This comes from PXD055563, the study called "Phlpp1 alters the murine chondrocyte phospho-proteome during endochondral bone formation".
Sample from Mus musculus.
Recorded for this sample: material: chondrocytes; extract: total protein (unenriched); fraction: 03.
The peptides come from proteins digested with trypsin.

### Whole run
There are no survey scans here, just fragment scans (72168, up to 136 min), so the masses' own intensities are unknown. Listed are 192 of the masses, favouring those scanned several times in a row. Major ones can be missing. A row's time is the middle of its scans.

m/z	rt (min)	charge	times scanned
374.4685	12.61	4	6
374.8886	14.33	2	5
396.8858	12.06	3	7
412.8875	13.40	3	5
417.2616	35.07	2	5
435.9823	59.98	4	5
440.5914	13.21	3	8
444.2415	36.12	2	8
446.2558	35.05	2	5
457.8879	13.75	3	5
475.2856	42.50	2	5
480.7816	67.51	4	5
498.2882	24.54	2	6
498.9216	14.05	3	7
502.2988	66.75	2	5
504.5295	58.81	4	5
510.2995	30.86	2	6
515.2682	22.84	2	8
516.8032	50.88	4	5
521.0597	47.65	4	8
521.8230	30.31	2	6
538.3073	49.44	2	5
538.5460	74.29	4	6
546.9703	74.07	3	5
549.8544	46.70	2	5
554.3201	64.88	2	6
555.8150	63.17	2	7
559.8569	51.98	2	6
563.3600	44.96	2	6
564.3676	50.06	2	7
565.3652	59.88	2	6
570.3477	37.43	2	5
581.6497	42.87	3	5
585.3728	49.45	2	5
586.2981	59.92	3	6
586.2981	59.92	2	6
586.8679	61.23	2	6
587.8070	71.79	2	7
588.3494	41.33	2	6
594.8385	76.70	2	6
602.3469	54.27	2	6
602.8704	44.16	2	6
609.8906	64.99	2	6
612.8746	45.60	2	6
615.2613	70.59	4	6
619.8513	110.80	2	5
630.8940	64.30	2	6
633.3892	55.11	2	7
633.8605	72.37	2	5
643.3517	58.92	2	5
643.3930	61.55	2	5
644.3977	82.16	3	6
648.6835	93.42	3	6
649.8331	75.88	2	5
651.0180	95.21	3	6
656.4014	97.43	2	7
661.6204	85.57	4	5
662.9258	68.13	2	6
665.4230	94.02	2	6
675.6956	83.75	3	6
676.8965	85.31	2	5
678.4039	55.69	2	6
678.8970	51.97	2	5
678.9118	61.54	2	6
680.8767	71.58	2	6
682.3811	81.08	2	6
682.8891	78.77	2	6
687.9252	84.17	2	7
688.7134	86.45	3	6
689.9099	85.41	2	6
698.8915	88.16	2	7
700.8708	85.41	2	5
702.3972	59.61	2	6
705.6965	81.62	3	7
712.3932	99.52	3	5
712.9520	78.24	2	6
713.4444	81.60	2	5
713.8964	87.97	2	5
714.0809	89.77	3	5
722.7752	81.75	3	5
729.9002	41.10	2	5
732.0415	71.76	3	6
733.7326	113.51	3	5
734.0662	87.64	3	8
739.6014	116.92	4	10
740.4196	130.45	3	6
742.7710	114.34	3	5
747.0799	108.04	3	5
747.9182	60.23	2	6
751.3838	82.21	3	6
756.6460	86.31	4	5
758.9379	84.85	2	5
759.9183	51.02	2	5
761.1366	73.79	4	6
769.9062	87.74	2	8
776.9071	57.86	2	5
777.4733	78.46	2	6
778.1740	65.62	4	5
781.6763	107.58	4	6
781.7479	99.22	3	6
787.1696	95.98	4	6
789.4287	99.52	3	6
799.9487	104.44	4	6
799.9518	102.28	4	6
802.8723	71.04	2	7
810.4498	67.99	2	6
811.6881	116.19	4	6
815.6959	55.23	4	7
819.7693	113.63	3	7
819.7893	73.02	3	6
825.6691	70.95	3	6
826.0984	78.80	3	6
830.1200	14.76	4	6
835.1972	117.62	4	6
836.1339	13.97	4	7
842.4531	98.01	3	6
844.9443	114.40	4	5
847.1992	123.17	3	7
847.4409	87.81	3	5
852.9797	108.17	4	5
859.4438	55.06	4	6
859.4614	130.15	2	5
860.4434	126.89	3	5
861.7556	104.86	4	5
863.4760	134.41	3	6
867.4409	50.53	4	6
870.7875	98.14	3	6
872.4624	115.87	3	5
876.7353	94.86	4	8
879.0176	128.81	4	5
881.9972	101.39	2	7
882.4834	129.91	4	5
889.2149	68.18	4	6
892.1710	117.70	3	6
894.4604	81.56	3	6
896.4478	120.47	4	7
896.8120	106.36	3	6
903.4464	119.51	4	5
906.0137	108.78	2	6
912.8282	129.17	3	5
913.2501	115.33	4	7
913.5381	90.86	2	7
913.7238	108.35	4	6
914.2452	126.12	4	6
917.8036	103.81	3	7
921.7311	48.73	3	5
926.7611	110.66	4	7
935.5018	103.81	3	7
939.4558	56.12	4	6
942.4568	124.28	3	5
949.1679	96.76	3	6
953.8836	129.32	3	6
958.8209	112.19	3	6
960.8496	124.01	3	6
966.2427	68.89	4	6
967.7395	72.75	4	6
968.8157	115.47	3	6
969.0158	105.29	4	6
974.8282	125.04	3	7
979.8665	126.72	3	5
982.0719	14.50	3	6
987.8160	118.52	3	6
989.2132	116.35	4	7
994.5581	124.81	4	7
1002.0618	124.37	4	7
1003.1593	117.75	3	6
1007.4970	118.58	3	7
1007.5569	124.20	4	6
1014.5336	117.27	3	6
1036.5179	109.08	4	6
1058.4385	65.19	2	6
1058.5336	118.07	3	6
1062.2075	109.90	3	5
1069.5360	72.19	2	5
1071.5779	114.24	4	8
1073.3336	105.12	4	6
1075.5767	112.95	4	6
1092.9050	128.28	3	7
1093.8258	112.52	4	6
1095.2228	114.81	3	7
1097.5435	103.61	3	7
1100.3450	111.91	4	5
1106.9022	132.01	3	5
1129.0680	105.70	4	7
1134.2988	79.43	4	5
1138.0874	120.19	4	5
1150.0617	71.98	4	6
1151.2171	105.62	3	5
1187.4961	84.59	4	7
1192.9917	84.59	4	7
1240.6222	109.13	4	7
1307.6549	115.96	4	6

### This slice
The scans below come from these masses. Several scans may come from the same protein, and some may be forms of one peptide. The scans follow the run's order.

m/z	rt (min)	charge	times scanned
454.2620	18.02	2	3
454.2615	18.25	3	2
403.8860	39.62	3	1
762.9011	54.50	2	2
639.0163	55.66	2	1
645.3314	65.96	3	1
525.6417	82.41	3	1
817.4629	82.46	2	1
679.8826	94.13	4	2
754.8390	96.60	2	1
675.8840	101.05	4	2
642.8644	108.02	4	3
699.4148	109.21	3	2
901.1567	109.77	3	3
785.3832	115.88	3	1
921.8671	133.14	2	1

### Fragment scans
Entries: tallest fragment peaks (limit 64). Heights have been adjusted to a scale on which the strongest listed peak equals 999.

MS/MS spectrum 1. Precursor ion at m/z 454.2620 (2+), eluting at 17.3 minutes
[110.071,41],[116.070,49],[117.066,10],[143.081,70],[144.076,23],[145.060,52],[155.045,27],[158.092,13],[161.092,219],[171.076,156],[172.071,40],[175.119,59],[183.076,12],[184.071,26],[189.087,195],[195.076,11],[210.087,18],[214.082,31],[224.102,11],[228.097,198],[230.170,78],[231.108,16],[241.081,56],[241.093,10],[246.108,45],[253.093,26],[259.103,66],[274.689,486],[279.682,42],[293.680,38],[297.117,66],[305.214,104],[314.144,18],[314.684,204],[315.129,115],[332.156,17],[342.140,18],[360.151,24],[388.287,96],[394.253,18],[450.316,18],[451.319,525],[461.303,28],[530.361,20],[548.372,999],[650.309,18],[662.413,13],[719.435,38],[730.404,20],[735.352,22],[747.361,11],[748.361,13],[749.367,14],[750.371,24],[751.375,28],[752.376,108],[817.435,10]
Matches:
- GSGGTPK[+304.2071] (0.95)
Fragment assignments: 451.319 is y1, 548.372 is y2, 145.060 is b2, 259.103 is b4, 360.151 is b5, 530.361 is y2-H2O, 184.071 is b3-H2O, 241.093 is b4-H2O, 342.140 is b5-H2O, 117.066 is a2, 231.108 is a4, 332.156 is a5, 305.214 is intact tag

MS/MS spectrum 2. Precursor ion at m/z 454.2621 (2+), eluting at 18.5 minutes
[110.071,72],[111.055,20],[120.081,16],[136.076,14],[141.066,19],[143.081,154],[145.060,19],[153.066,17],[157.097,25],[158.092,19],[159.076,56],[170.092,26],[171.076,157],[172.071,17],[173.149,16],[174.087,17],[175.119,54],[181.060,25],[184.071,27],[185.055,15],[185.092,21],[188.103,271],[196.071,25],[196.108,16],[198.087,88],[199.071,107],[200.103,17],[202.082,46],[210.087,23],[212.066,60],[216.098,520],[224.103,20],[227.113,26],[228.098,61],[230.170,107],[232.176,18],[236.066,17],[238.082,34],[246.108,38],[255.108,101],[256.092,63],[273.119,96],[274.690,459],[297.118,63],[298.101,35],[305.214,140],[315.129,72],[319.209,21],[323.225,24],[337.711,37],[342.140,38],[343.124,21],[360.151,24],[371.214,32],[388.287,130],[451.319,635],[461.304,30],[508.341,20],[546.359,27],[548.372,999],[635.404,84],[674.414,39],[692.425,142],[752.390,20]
Same precursor as scan 1. The peaks in common include that scan's b2, b5, y1 and y2.
Matches:
- GSGGTPK[+304.2071] (0.90)
Fragment assignments: 451.319 is y1, 548.372 is y2, 145.060 is b2, 202.082 is b3, 360.151 is b5, 184.071 is b3-H2O, 342.140 is b5-H2O, 174.087 is a3, 198.087 is internal GGT-H2O, 216.098 is internal GGT, 305.214 is intact tag

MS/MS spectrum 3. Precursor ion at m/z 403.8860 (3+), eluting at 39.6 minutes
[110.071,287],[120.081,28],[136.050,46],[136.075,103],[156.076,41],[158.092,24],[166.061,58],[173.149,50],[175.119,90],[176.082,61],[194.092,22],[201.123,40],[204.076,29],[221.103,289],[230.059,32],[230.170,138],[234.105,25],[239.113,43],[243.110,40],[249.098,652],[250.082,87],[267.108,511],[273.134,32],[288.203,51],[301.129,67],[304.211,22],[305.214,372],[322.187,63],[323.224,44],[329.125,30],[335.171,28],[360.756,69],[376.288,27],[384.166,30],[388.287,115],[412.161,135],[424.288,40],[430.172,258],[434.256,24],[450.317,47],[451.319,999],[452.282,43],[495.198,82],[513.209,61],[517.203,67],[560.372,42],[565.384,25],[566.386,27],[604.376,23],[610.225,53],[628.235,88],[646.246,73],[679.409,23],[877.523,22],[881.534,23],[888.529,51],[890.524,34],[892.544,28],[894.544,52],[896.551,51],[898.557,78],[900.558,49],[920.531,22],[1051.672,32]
Matches:
- EHYTDLK[+304.2071] (0.95)
Fragment assignments: 451.319 is y1, 267.108 is b2, 430.172 is b3, 646.246 is b5, 249.098 is b2-H2O, 412.161 is b3-H2O, 513.209 is b4-H2O, 628.235 is b5-H2O, 239.113 is a2, 273.134 is internal HY-CO, 301.129 is internal HY, 517.203 is internal HYTD, 110.071 is imm H, 136.075 is imm Y, 305.214 is intact tag

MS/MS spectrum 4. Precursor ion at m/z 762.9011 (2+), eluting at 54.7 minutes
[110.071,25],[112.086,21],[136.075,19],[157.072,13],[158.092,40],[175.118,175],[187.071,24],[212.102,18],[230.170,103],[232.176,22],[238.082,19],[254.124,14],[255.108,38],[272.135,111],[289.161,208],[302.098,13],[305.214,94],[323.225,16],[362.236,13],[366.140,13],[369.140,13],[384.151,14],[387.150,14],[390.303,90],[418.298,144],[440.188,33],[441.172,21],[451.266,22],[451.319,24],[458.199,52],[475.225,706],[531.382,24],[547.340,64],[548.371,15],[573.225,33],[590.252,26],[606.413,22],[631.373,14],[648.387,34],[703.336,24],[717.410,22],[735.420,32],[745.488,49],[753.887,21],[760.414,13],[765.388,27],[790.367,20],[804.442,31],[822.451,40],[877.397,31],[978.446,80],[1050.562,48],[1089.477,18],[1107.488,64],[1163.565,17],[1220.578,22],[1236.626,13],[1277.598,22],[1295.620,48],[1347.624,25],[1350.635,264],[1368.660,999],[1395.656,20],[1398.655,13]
Matches:
- [+304.2071]-IETSSLDGENR (0.90)
Fragment assignments: 175.118 is y1, 289.161 is y2, 475.225 is y4, 590.252 is y5, 703.336 is y6, 790.367 is y7, 877.397 is y8, 978.446 is y9, 1107.488 is y10, 418.298 is b1, 547.340 is b2, 648.387 is b3, 735.420 is b4, 822.451 is b5, 1050.562 is b7, 1236.626 is b9, 158.092 is y1-NH3, 272.135 is y2-NH3, 458.199 is y4-NH3, 573.225 is y5-NH3, 1089.477 is y10-H2O, 717.410 is b4-H2O, 804.442 is b5-H2O, 390.303 is a1, 753.887 is precursor-H2O++, 187.071 is internal GE, 302.098 is internal DGE, 112.086 is imm R-NH3, 305.214 is intact tag

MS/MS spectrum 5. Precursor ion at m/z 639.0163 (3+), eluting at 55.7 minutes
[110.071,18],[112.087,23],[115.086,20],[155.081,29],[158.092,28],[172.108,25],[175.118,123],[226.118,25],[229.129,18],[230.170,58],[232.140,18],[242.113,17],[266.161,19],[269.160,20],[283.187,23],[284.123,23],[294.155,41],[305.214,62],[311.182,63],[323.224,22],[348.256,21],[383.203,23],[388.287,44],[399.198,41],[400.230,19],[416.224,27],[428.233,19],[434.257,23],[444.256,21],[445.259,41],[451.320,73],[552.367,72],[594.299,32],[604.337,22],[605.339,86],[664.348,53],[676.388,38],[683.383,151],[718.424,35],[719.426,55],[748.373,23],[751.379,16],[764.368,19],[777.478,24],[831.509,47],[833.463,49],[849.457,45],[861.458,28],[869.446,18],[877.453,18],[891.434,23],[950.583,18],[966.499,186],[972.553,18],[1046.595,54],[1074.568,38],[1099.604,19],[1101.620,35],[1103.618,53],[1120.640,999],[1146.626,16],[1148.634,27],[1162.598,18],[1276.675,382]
Matches:
- [+304.2071]-ETESASLDPQTK[+304.2071] picked at isotope +1 (0.80)
- something else (0.20)
Fragment assignments: 451.320 is y1, 552.367 is y2, 777.478 is y4, 434.257 is b1, 664.348 is b3, 751.379 is b4, 1146.626 is y8-NH3, 891.434 is b6-H2O, 305.214 is intact tag

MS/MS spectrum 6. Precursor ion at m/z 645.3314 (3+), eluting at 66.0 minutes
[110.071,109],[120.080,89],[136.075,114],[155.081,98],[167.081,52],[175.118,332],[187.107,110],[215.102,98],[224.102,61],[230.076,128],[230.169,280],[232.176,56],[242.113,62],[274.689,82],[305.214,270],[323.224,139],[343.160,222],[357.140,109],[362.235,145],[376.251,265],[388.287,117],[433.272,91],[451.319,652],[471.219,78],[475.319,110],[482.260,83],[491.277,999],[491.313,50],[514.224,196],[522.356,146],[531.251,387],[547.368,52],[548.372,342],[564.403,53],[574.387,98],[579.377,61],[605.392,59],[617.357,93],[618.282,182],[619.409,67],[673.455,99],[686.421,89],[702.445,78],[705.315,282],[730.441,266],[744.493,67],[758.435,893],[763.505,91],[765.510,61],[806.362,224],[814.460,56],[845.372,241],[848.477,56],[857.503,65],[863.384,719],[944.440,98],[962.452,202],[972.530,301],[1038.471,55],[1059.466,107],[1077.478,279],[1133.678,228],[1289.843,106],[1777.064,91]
Matches:
- [+304.2071]-ADPGLVDVGTSSPGSDR (0.99)
Fragment assignments: 175.118 is y1, 531.251 is y5, 618.282 is y6, 705.315 is y7, 806.362 is y8, 863.384 is y9, 962.452 is y10, 1077.478 is y11, 376.251 is b1, 491.277 is b2, 758.435 is b5, 857.503 is b6, 972.530 is b7, 514.224 is y5-NH3, 845.372 is y9-H2O, 944.440 is y10-H2O, 1059.466 is y11-H2O, 730.441 is a5, 155.081 is internal PG, 187.107 is internal VD-CO, 215.102 is internal VD, 224.102 is internal SPG-H2O, 242.113 is internal SPG, 357.140 is internal PGSD, 482.260 is internal PGLVD, 305.214 is intact tag

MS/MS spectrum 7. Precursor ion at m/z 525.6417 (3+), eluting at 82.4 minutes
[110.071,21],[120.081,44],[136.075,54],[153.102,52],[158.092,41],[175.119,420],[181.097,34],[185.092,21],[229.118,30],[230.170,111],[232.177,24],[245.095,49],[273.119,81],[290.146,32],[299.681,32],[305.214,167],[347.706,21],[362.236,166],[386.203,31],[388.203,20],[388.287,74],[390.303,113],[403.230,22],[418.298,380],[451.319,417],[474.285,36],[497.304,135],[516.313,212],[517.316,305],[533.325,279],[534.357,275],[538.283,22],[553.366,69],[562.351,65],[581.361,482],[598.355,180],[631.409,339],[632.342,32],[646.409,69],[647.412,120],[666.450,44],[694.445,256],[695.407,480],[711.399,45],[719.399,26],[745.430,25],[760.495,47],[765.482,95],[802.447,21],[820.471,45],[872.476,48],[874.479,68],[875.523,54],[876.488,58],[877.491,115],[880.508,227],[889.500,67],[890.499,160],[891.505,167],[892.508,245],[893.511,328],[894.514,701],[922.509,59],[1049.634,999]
Matches:
- [+304.2071]-LYLADPM[+15.9949]K[+304.2071] (0.99)
Fragment assignments: 451.319 is y1, 598.355 is y2, 299.681 is y2++, 695.407 is y3, 418.298 is b1, 581.361 is b2, 694.445 is b3, 765.482 is b4, 880.508 is b5, 534.357 is y2-CH4SO, 631.409 is y3-CH4SO, 390.303 is a1, 553.366 is a2, 666.450 is a3, 136.075 is imm Y, 305.214 is intact tag

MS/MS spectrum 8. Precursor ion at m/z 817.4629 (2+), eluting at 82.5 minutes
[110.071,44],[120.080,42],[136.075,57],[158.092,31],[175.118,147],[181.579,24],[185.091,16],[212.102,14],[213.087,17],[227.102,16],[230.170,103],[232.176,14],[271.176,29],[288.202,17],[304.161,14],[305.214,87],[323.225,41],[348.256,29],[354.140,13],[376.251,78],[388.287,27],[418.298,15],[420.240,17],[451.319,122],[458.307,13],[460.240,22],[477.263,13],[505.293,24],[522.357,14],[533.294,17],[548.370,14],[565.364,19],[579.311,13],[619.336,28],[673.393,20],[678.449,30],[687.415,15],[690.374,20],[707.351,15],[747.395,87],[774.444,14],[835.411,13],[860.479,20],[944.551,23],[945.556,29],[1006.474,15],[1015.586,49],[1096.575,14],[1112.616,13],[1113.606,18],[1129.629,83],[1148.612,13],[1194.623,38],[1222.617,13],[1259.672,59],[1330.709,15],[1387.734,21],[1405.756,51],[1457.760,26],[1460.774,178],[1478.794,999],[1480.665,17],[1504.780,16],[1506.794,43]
Matches:
- [+304.2071]-AENAGLSSAAGLLR (0.99)
Fragment assignments: 175.118 is y1, 288.202 is y2, 458.307 is y4, 687.415 is y7, 774.444 is y8, 944.551 is y10, 1015.586 is y11, 1129.629 is y12, 376.251 is b1, 505.293 is b2, 619.336 is b3, 690.374 is b4, 747.395 is b5, 860.479 is b6, 158.092 is y1-NH3, 271.176 is y2-NH3, 348.256 is a1, 305.214 is intact tag

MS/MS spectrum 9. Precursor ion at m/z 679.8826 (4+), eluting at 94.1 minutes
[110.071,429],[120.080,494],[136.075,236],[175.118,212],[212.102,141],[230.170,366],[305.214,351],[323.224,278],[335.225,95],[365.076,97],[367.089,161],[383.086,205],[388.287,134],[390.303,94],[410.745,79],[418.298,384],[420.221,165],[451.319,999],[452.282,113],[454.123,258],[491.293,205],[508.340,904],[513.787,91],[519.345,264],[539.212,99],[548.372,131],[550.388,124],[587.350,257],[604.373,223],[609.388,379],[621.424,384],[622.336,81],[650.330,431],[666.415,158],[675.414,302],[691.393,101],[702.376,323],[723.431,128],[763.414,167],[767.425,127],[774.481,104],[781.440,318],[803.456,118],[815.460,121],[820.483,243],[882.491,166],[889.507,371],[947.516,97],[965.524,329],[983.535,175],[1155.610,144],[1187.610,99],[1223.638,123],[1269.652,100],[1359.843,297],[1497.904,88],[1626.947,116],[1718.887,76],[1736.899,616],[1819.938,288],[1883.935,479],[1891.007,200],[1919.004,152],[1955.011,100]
Matches:
- [+304.2071]-WLAVDHENVRPDM[+15.9949]VLLGK[+304.2071] (0.99)
Fragment assignments: 451.319 is y1, 508.340 is y2, 621.424 is y3, 491.293 is b1, 604.373 is b2, 675.414 is b3, 774.481 is b4, 889.507 is b5, 513.787 is b6++, 1155.610 is b7, 1269.652 is b8, 1736.899 is b12, 1883.935 is b13, 1497.904 is y11-CH4SO, 1626.947 is y12-CH4SO, 1718.887 is b12-H2O, 1819.938 is b13-CH4SO, 1919.004 is b14-CH4SO, 110.071 is imm H, 305.214 is intact tag
Probably mixed in: [+304.2071]-LTFDTTFSPNTGK[+304.2071] [z=3] - 519.345 is b2, 609.388 is y3, 666.415 is b3, 723.431 is y4, 781.440 is b4, 820.483 is y5, 882.491 is b5, 983.535 is b6

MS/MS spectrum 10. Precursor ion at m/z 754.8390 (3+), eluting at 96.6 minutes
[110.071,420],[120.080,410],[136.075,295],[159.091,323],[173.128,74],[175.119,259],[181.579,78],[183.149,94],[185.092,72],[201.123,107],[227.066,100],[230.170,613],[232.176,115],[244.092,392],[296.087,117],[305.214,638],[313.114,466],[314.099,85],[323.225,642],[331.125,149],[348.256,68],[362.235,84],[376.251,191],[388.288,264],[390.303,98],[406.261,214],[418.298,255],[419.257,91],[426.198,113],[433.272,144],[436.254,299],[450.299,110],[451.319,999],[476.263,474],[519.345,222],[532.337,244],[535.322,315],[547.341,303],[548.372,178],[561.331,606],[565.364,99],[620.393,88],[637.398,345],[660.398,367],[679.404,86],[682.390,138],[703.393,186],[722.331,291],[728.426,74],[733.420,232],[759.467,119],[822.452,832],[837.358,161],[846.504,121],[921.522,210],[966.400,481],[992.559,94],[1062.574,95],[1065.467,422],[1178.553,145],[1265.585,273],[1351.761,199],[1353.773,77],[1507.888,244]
Matches: no peptide assigned

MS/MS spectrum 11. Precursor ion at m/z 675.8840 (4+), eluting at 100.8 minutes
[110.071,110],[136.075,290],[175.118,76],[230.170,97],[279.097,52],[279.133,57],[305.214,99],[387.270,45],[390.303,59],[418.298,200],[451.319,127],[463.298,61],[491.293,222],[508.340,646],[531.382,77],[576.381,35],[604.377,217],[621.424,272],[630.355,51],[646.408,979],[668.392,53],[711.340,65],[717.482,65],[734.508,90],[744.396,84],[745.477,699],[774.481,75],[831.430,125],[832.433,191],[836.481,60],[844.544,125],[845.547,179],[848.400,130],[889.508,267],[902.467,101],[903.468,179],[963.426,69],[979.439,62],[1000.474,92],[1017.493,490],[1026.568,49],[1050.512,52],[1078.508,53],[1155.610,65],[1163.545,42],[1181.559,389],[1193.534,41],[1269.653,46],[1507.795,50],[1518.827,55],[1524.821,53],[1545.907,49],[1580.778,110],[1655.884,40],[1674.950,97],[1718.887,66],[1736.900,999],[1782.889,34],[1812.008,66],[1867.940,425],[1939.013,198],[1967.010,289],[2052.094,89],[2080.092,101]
Compared with scan 9, this peptide measures about 15.99 Da lighter. The peaks in common include scan 9's b4, b5, b7, b8, b12, y1, y2 and y3. Moved by the same mass: that scan's b13 to 1867.940.
Matches:
- [+304.2071]-WLAVDHENVRPDMVLLGK[+304.2071] (0.99)
Fragment assignments: 451.319 is y1, 508.340 is y2, 621.424 is y3, 734.508 is y4, 1545.907 is y11, 1674.950 is y12, 1812.008 is y13, 491.293 is b1, 604.377 is b2, 774.481 is b4, 889.508 is b5, 1026.568 is b6, 1155.610 is b7, 1269.653 is b8, 1524.821 is b10, 1736.900 is b12, 1867.940 is b13, 1967.010 is b14, 2080.092 is b15, 717.482 is y4-NH3, 1507.795 is b10-NH3, 1718.887 is b12-H2O, 463.298 is a1, 576.381 is a2, 1939.013 is a14, 2052.094 is a15, 110.071 is imm H, 305.214 is intact tag

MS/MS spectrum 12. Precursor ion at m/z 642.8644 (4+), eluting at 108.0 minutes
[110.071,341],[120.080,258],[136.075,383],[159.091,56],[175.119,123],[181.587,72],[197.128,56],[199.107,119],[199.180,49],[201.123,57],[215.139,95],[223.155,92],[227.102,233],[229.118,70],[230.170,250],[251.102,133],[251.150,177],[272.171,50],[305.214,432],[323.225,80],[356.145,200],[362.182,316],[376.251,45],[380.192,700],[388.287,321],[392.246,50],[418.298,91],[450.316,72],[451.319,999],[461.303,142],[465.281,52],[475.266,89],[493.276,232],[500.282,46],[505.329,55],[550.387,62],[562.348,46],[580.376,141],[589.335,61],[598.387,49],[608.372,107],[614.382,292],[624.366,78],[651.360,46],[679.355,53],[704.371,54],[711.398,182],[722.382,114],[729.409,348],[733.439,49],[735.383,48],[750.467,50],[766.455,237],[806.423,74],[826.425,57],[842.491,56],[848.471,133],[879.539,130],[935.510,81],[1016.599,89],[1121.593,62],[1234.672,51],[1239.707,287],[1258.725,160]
Matches:
- EIHLWFK[+304.2071]PEELIDYK[+304.2071] (0.99)
Fragment assignments: 451.319 is y1, 614.382 is y2, 729.409 is y3, 842.491 is y4, 380.192 is b3, 493.276 is b4, 679.355 is b5, 826.425 is b6, 1258.725 is b7, 711.398 is y3-H2O, 362.182 is b3-H2O, 475.266 is b4-H2O, 215.139 is a2, 465.281 is a4, 651.360 is a5, 199.107 is internal PE-CO, 201.123 is internal ID-CO, 223.155 is internal IH-CO, 227.102 is internal PE, 229.118 is internal ID, 251.150 is internal IH, 356.145 is internal PEE, 580.376 is internal FK[+304.2071], 766.455 is internal WFK[+304.2071], 879.539 is internal LWFK[+304.2071], 110.071 is imm H, 120.080 is imm F, 136.075 is imm Y, 159.091 is imm W, 305.214 is intact tag

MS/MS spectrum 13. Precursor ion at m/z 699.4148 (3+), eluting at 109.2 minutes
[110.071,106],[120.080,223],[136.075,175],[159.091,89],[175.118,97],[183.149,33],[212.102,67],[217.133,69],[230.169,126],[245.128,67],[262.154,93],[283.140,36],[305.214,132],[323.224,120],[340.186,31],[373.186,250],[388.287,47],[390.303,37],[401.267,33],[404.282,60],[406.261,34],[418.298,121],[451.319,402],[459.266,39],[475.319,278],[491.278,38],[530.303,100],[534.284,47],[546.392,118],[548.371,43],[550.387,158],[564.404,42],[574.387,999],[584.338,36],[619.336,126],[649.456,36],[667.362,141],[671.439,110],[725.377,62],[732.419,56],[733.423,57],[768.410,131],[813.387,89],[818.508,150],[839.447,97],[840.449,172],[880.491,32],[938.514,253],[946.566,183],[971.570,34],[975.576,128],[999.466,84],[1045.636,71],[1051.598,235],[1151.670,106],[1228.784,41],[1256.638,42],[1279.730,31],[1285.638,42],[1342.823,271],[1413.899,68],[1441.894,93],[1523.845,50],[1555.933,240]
Matches:
- [+304.2071]-LGVPFQVLVATHAGLNR (0.99)
Fragment assignments: 175.118 is y1, 459.266 is y4, 530.303 is y5, 667.362 is y6, 768.410 is y7, 839.447 is y8, 938.514 is y9, 1051.598 is y10, 418.298 is b1, 475.319 is b2, 574.387 is b3, 671.439 is b4, 818.508 is b5, 946.566 is b6, 1045.636 is b7, 390.303 is a1, 546.392 is a3, 217.133 is internal PF-CO, 245.128 is internal PF, 373.186 is internal PFQ, 110.071 is imm H, 120.080 is imm F, 305.214 is intact tag

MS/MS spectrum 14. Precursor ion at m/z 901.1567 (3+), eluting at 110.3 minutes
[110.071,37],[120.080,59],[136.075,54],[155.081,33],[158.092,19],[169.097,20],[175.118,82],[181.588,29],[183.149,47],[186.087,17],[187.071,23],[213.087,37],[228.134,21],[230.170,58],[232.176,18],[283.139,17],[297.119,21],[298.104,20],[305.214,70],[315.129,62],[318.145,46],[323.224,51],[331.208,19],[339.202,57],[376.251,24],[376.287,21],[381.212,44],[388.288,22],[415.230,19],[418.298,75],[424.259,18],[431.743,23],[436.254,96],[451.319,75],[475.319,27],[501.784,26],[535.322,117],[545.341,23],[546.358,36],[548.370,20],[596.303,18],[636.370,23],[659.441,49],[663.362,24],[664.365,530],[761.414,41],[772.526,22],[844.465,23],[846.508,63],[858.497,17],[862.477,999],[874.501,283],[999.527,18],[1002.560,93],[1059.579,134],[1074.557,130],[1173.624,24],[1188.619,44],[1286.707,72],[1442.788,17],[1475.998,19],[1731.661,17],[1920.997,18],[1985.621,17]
Matches:
- [+304.2071]-MVEPIQGEAGVIVPDPGYLTGVR (0.99)
Fragment assignments: 175.118 is y1, 331.208 is y3, 545.341 is y5, 862.477 is y8, 431.743 is y8++, 1074.557 is y10, 1173.624 is y11, 1286.707 is y12, 1442.788 is y14, 436.254 is b1, 535.322 is b2, 664.365 is b3, 761.414 is b4, 874.501 is b5, 1002.560 is b6, 1059.579 is b7, 1188.619 is b8, 158.092 is y1-NH3, 415.230 is y4-NH3, 844.465 is y8-H2O, 636.370 is a3, 846.508 is a5, 155.081 is internal PG, 186.087 is internal QG, 187.071 is internal GE, 213.087 is internal PD, 228.134 is internal AGV, 297.119 is internal QGE-H2O, 315.129 is internal QGE, 318.145 is internal PGY, 339.202 is internal PIQ, 596.303 is internal PIQGEA, 136.075 is imm Y, 305.214 is intact tag

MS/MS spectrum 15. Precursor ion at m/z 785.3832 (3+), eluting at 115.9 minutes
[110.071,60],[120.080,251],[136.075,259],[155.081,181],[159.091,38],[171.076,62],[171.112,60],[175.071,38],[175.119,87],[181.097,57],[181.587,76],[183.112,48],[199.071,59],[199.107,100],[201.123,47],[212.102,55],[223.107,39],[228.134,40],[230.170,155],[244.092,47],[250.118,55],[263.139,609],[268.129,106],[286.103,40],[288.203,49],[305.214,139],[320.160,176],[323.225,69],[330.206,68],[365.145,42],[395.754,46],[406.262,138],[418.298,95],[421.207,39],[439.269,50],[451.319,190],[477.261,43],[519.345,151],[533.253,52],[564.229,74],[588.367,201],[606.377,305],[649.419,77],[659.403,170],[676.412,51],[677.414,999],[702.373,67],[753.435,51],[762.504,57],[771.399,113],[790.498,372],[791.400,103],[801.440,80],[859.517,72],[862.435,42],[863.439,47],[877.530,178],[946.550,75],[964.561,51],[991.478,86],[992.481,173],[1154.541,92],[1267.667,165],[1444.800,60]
Matches:
- [+304.2071]-TLSAISSSTDPTSYDGFGPF (0.99)
Fragment assignments: 263.139 is y2, 320.160 is y3, 406.262 is b1, 519.345 is b2, 606.377 is b3, 677.414 is b4, 790.498 is b5, 877.530 is b6, 964.561 is b7, 1267.667 is b10, 588.367 is b3-H2O, 659.403 is b4-H2O, 859.517 is b6-H2O, 946.550 is b7-H2O, 649.419 is a4, 762.504 is a5, 155.081 is internal GP, 171.112 is internal PT-CO, 175.071 is internal SS, 181.097 is internal PT-H2O, 183.112 is internal LS-H2O, 199.107 is internal PT, 201.123 is internal LS, 564.229 is internal PTSYD, 120.080 is imm F, 136.075 is imm Y, 305.214 is intact tag

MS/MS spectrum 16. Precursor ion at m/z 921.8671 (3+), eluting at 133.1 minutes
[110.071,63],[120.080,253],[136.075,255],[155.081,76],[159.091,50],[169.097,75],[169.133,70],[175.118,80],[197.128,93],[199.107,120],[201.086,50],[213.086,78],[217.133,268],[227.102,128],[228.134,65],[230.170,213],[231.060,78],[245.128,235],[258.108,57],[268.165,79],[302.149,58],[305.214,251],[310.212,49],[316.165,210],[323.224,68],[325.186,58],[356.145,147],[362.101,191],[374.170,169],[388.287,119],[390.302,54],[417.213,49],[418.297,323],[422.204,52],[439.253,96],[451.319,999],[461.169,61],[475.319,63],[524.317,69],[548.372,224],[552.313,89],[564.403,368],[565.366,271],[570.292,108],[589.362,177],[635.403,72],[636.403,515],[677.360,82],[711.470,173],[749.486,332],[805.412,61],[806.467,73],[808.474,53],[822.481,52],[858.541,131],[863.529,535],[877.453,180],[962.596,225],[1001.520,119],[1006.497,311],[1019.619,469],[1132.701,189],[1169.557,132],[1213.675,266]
Matches:
- [+304.2071]-LFALNVGLPFATPEEFFLK[+304.2071] picked at isotope +2 (0.99)
Fragment assignments: 451.319 is y1, 564.403 is y2, 711.470 is y3, 858.541 is y4, 1213.675 is y7, 418.297 is b1, 565.366 is b2, 636.403 is b3, 749.486 is b4, 863.529 is b5, 962.596 is b6, 1019.619 is b7, 1132.701 is b8, 390.302 is a1, 199.107 is internal TP, 217.133 is internal PF-CO, 227.102 is internal PE, 228.134 is internal LN, 245.128 is internal PF, 268.165 is internal GLP, 316.165 is internal PFA, 356.145 is internal PEE, 417.213 is internal PFAT, 120.080 is imm F, 305.214 is intact tag

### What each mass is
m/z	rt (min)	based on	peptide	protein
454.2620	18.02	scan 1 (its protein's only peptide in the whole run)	GSGGTPK[+304.2071]	Cmtr1 (rests on one peptide)
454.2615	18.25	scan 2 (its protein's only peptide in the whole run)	GSGGTPK[+304.2071]	Cmtr1 (rests on one peptide)
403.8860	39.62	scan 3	EHYTDLK[+304.2071]	a variant or close relative of Nme2
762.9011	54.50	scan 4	[+304.2071]-IETSSLDGENR	Nid2
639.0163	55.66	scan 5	[+304.2071]-ETESASLDPQTK[+304.2071] picked at isotope +1 (uncertain)	Nid2, if the peptide is right
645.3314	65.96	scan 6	[+304.2071]-ADPGLVDVGTSSPGSDR	Nid2
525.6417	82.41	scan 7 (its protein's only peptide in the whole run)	[+304.2071]-LYLADPM[+15.9949]K[+304.2071]	Srp9 (rests on one peptide)
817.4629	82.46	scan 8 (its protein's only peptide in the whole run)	[+304.2071]-AENAGLSSAAGLLR	Junb (rests on one peptide)
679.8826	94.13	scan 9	[+304.2071]-WLAVDHENVRPDM[+15.9949]VLLGK[+304.2071]	Oat
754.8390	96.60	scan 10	not assigned	-
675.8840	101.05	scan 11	[+304.2071]-WLAVDHENVRPDMVLLGK[+304.2071]	Oat
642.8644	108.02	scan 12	EIHLWFK[+304.2071]PEELIDYK[+304.2071]	Nme2
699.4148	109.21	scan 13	[+304.2071]-LGVPFQVLVATHAGLNR	Pnkp
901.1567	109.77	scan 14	[+304.2071]-MVEPIQGEAGVIVPDPGYLTGVR	Oat
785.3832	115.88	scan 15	[+304.2071]-TLSAISSSTDPTSYDGFGPF	Oat
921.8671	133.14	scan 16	[+304.2071]-LFALNVGLPFATPEEFFLK[+304.2071] picked at isotope +2	Pnkp

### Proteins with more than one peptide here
- Scans 3 and 12: 2 peptides of Nucleoside diphosphate kinase B (Nme2, Q01768) or of its close relatives.
- Scans 4 and 6: 2 peptides of Nidogen-2 (Nid2, O88322). These scans cover residues 350-366 and 1283-1293 of its 1403 residues. Scan 5 may belong here too.
- Scans 9, 11, 14 and 15: 3 peptides of Ornithine aminotransferase, mitochondrial (Oat, P29758). These scans cover residues 181-200, 228-250 and 275-292 of its 439 residues.
- Scans 13 and 16: 2 peptides of Bifunctional polynucleotide phosphatase/kinase (Pnkp, Q9JLV6). These scans cover residues 242-258 and 311-329 of its 522 residues.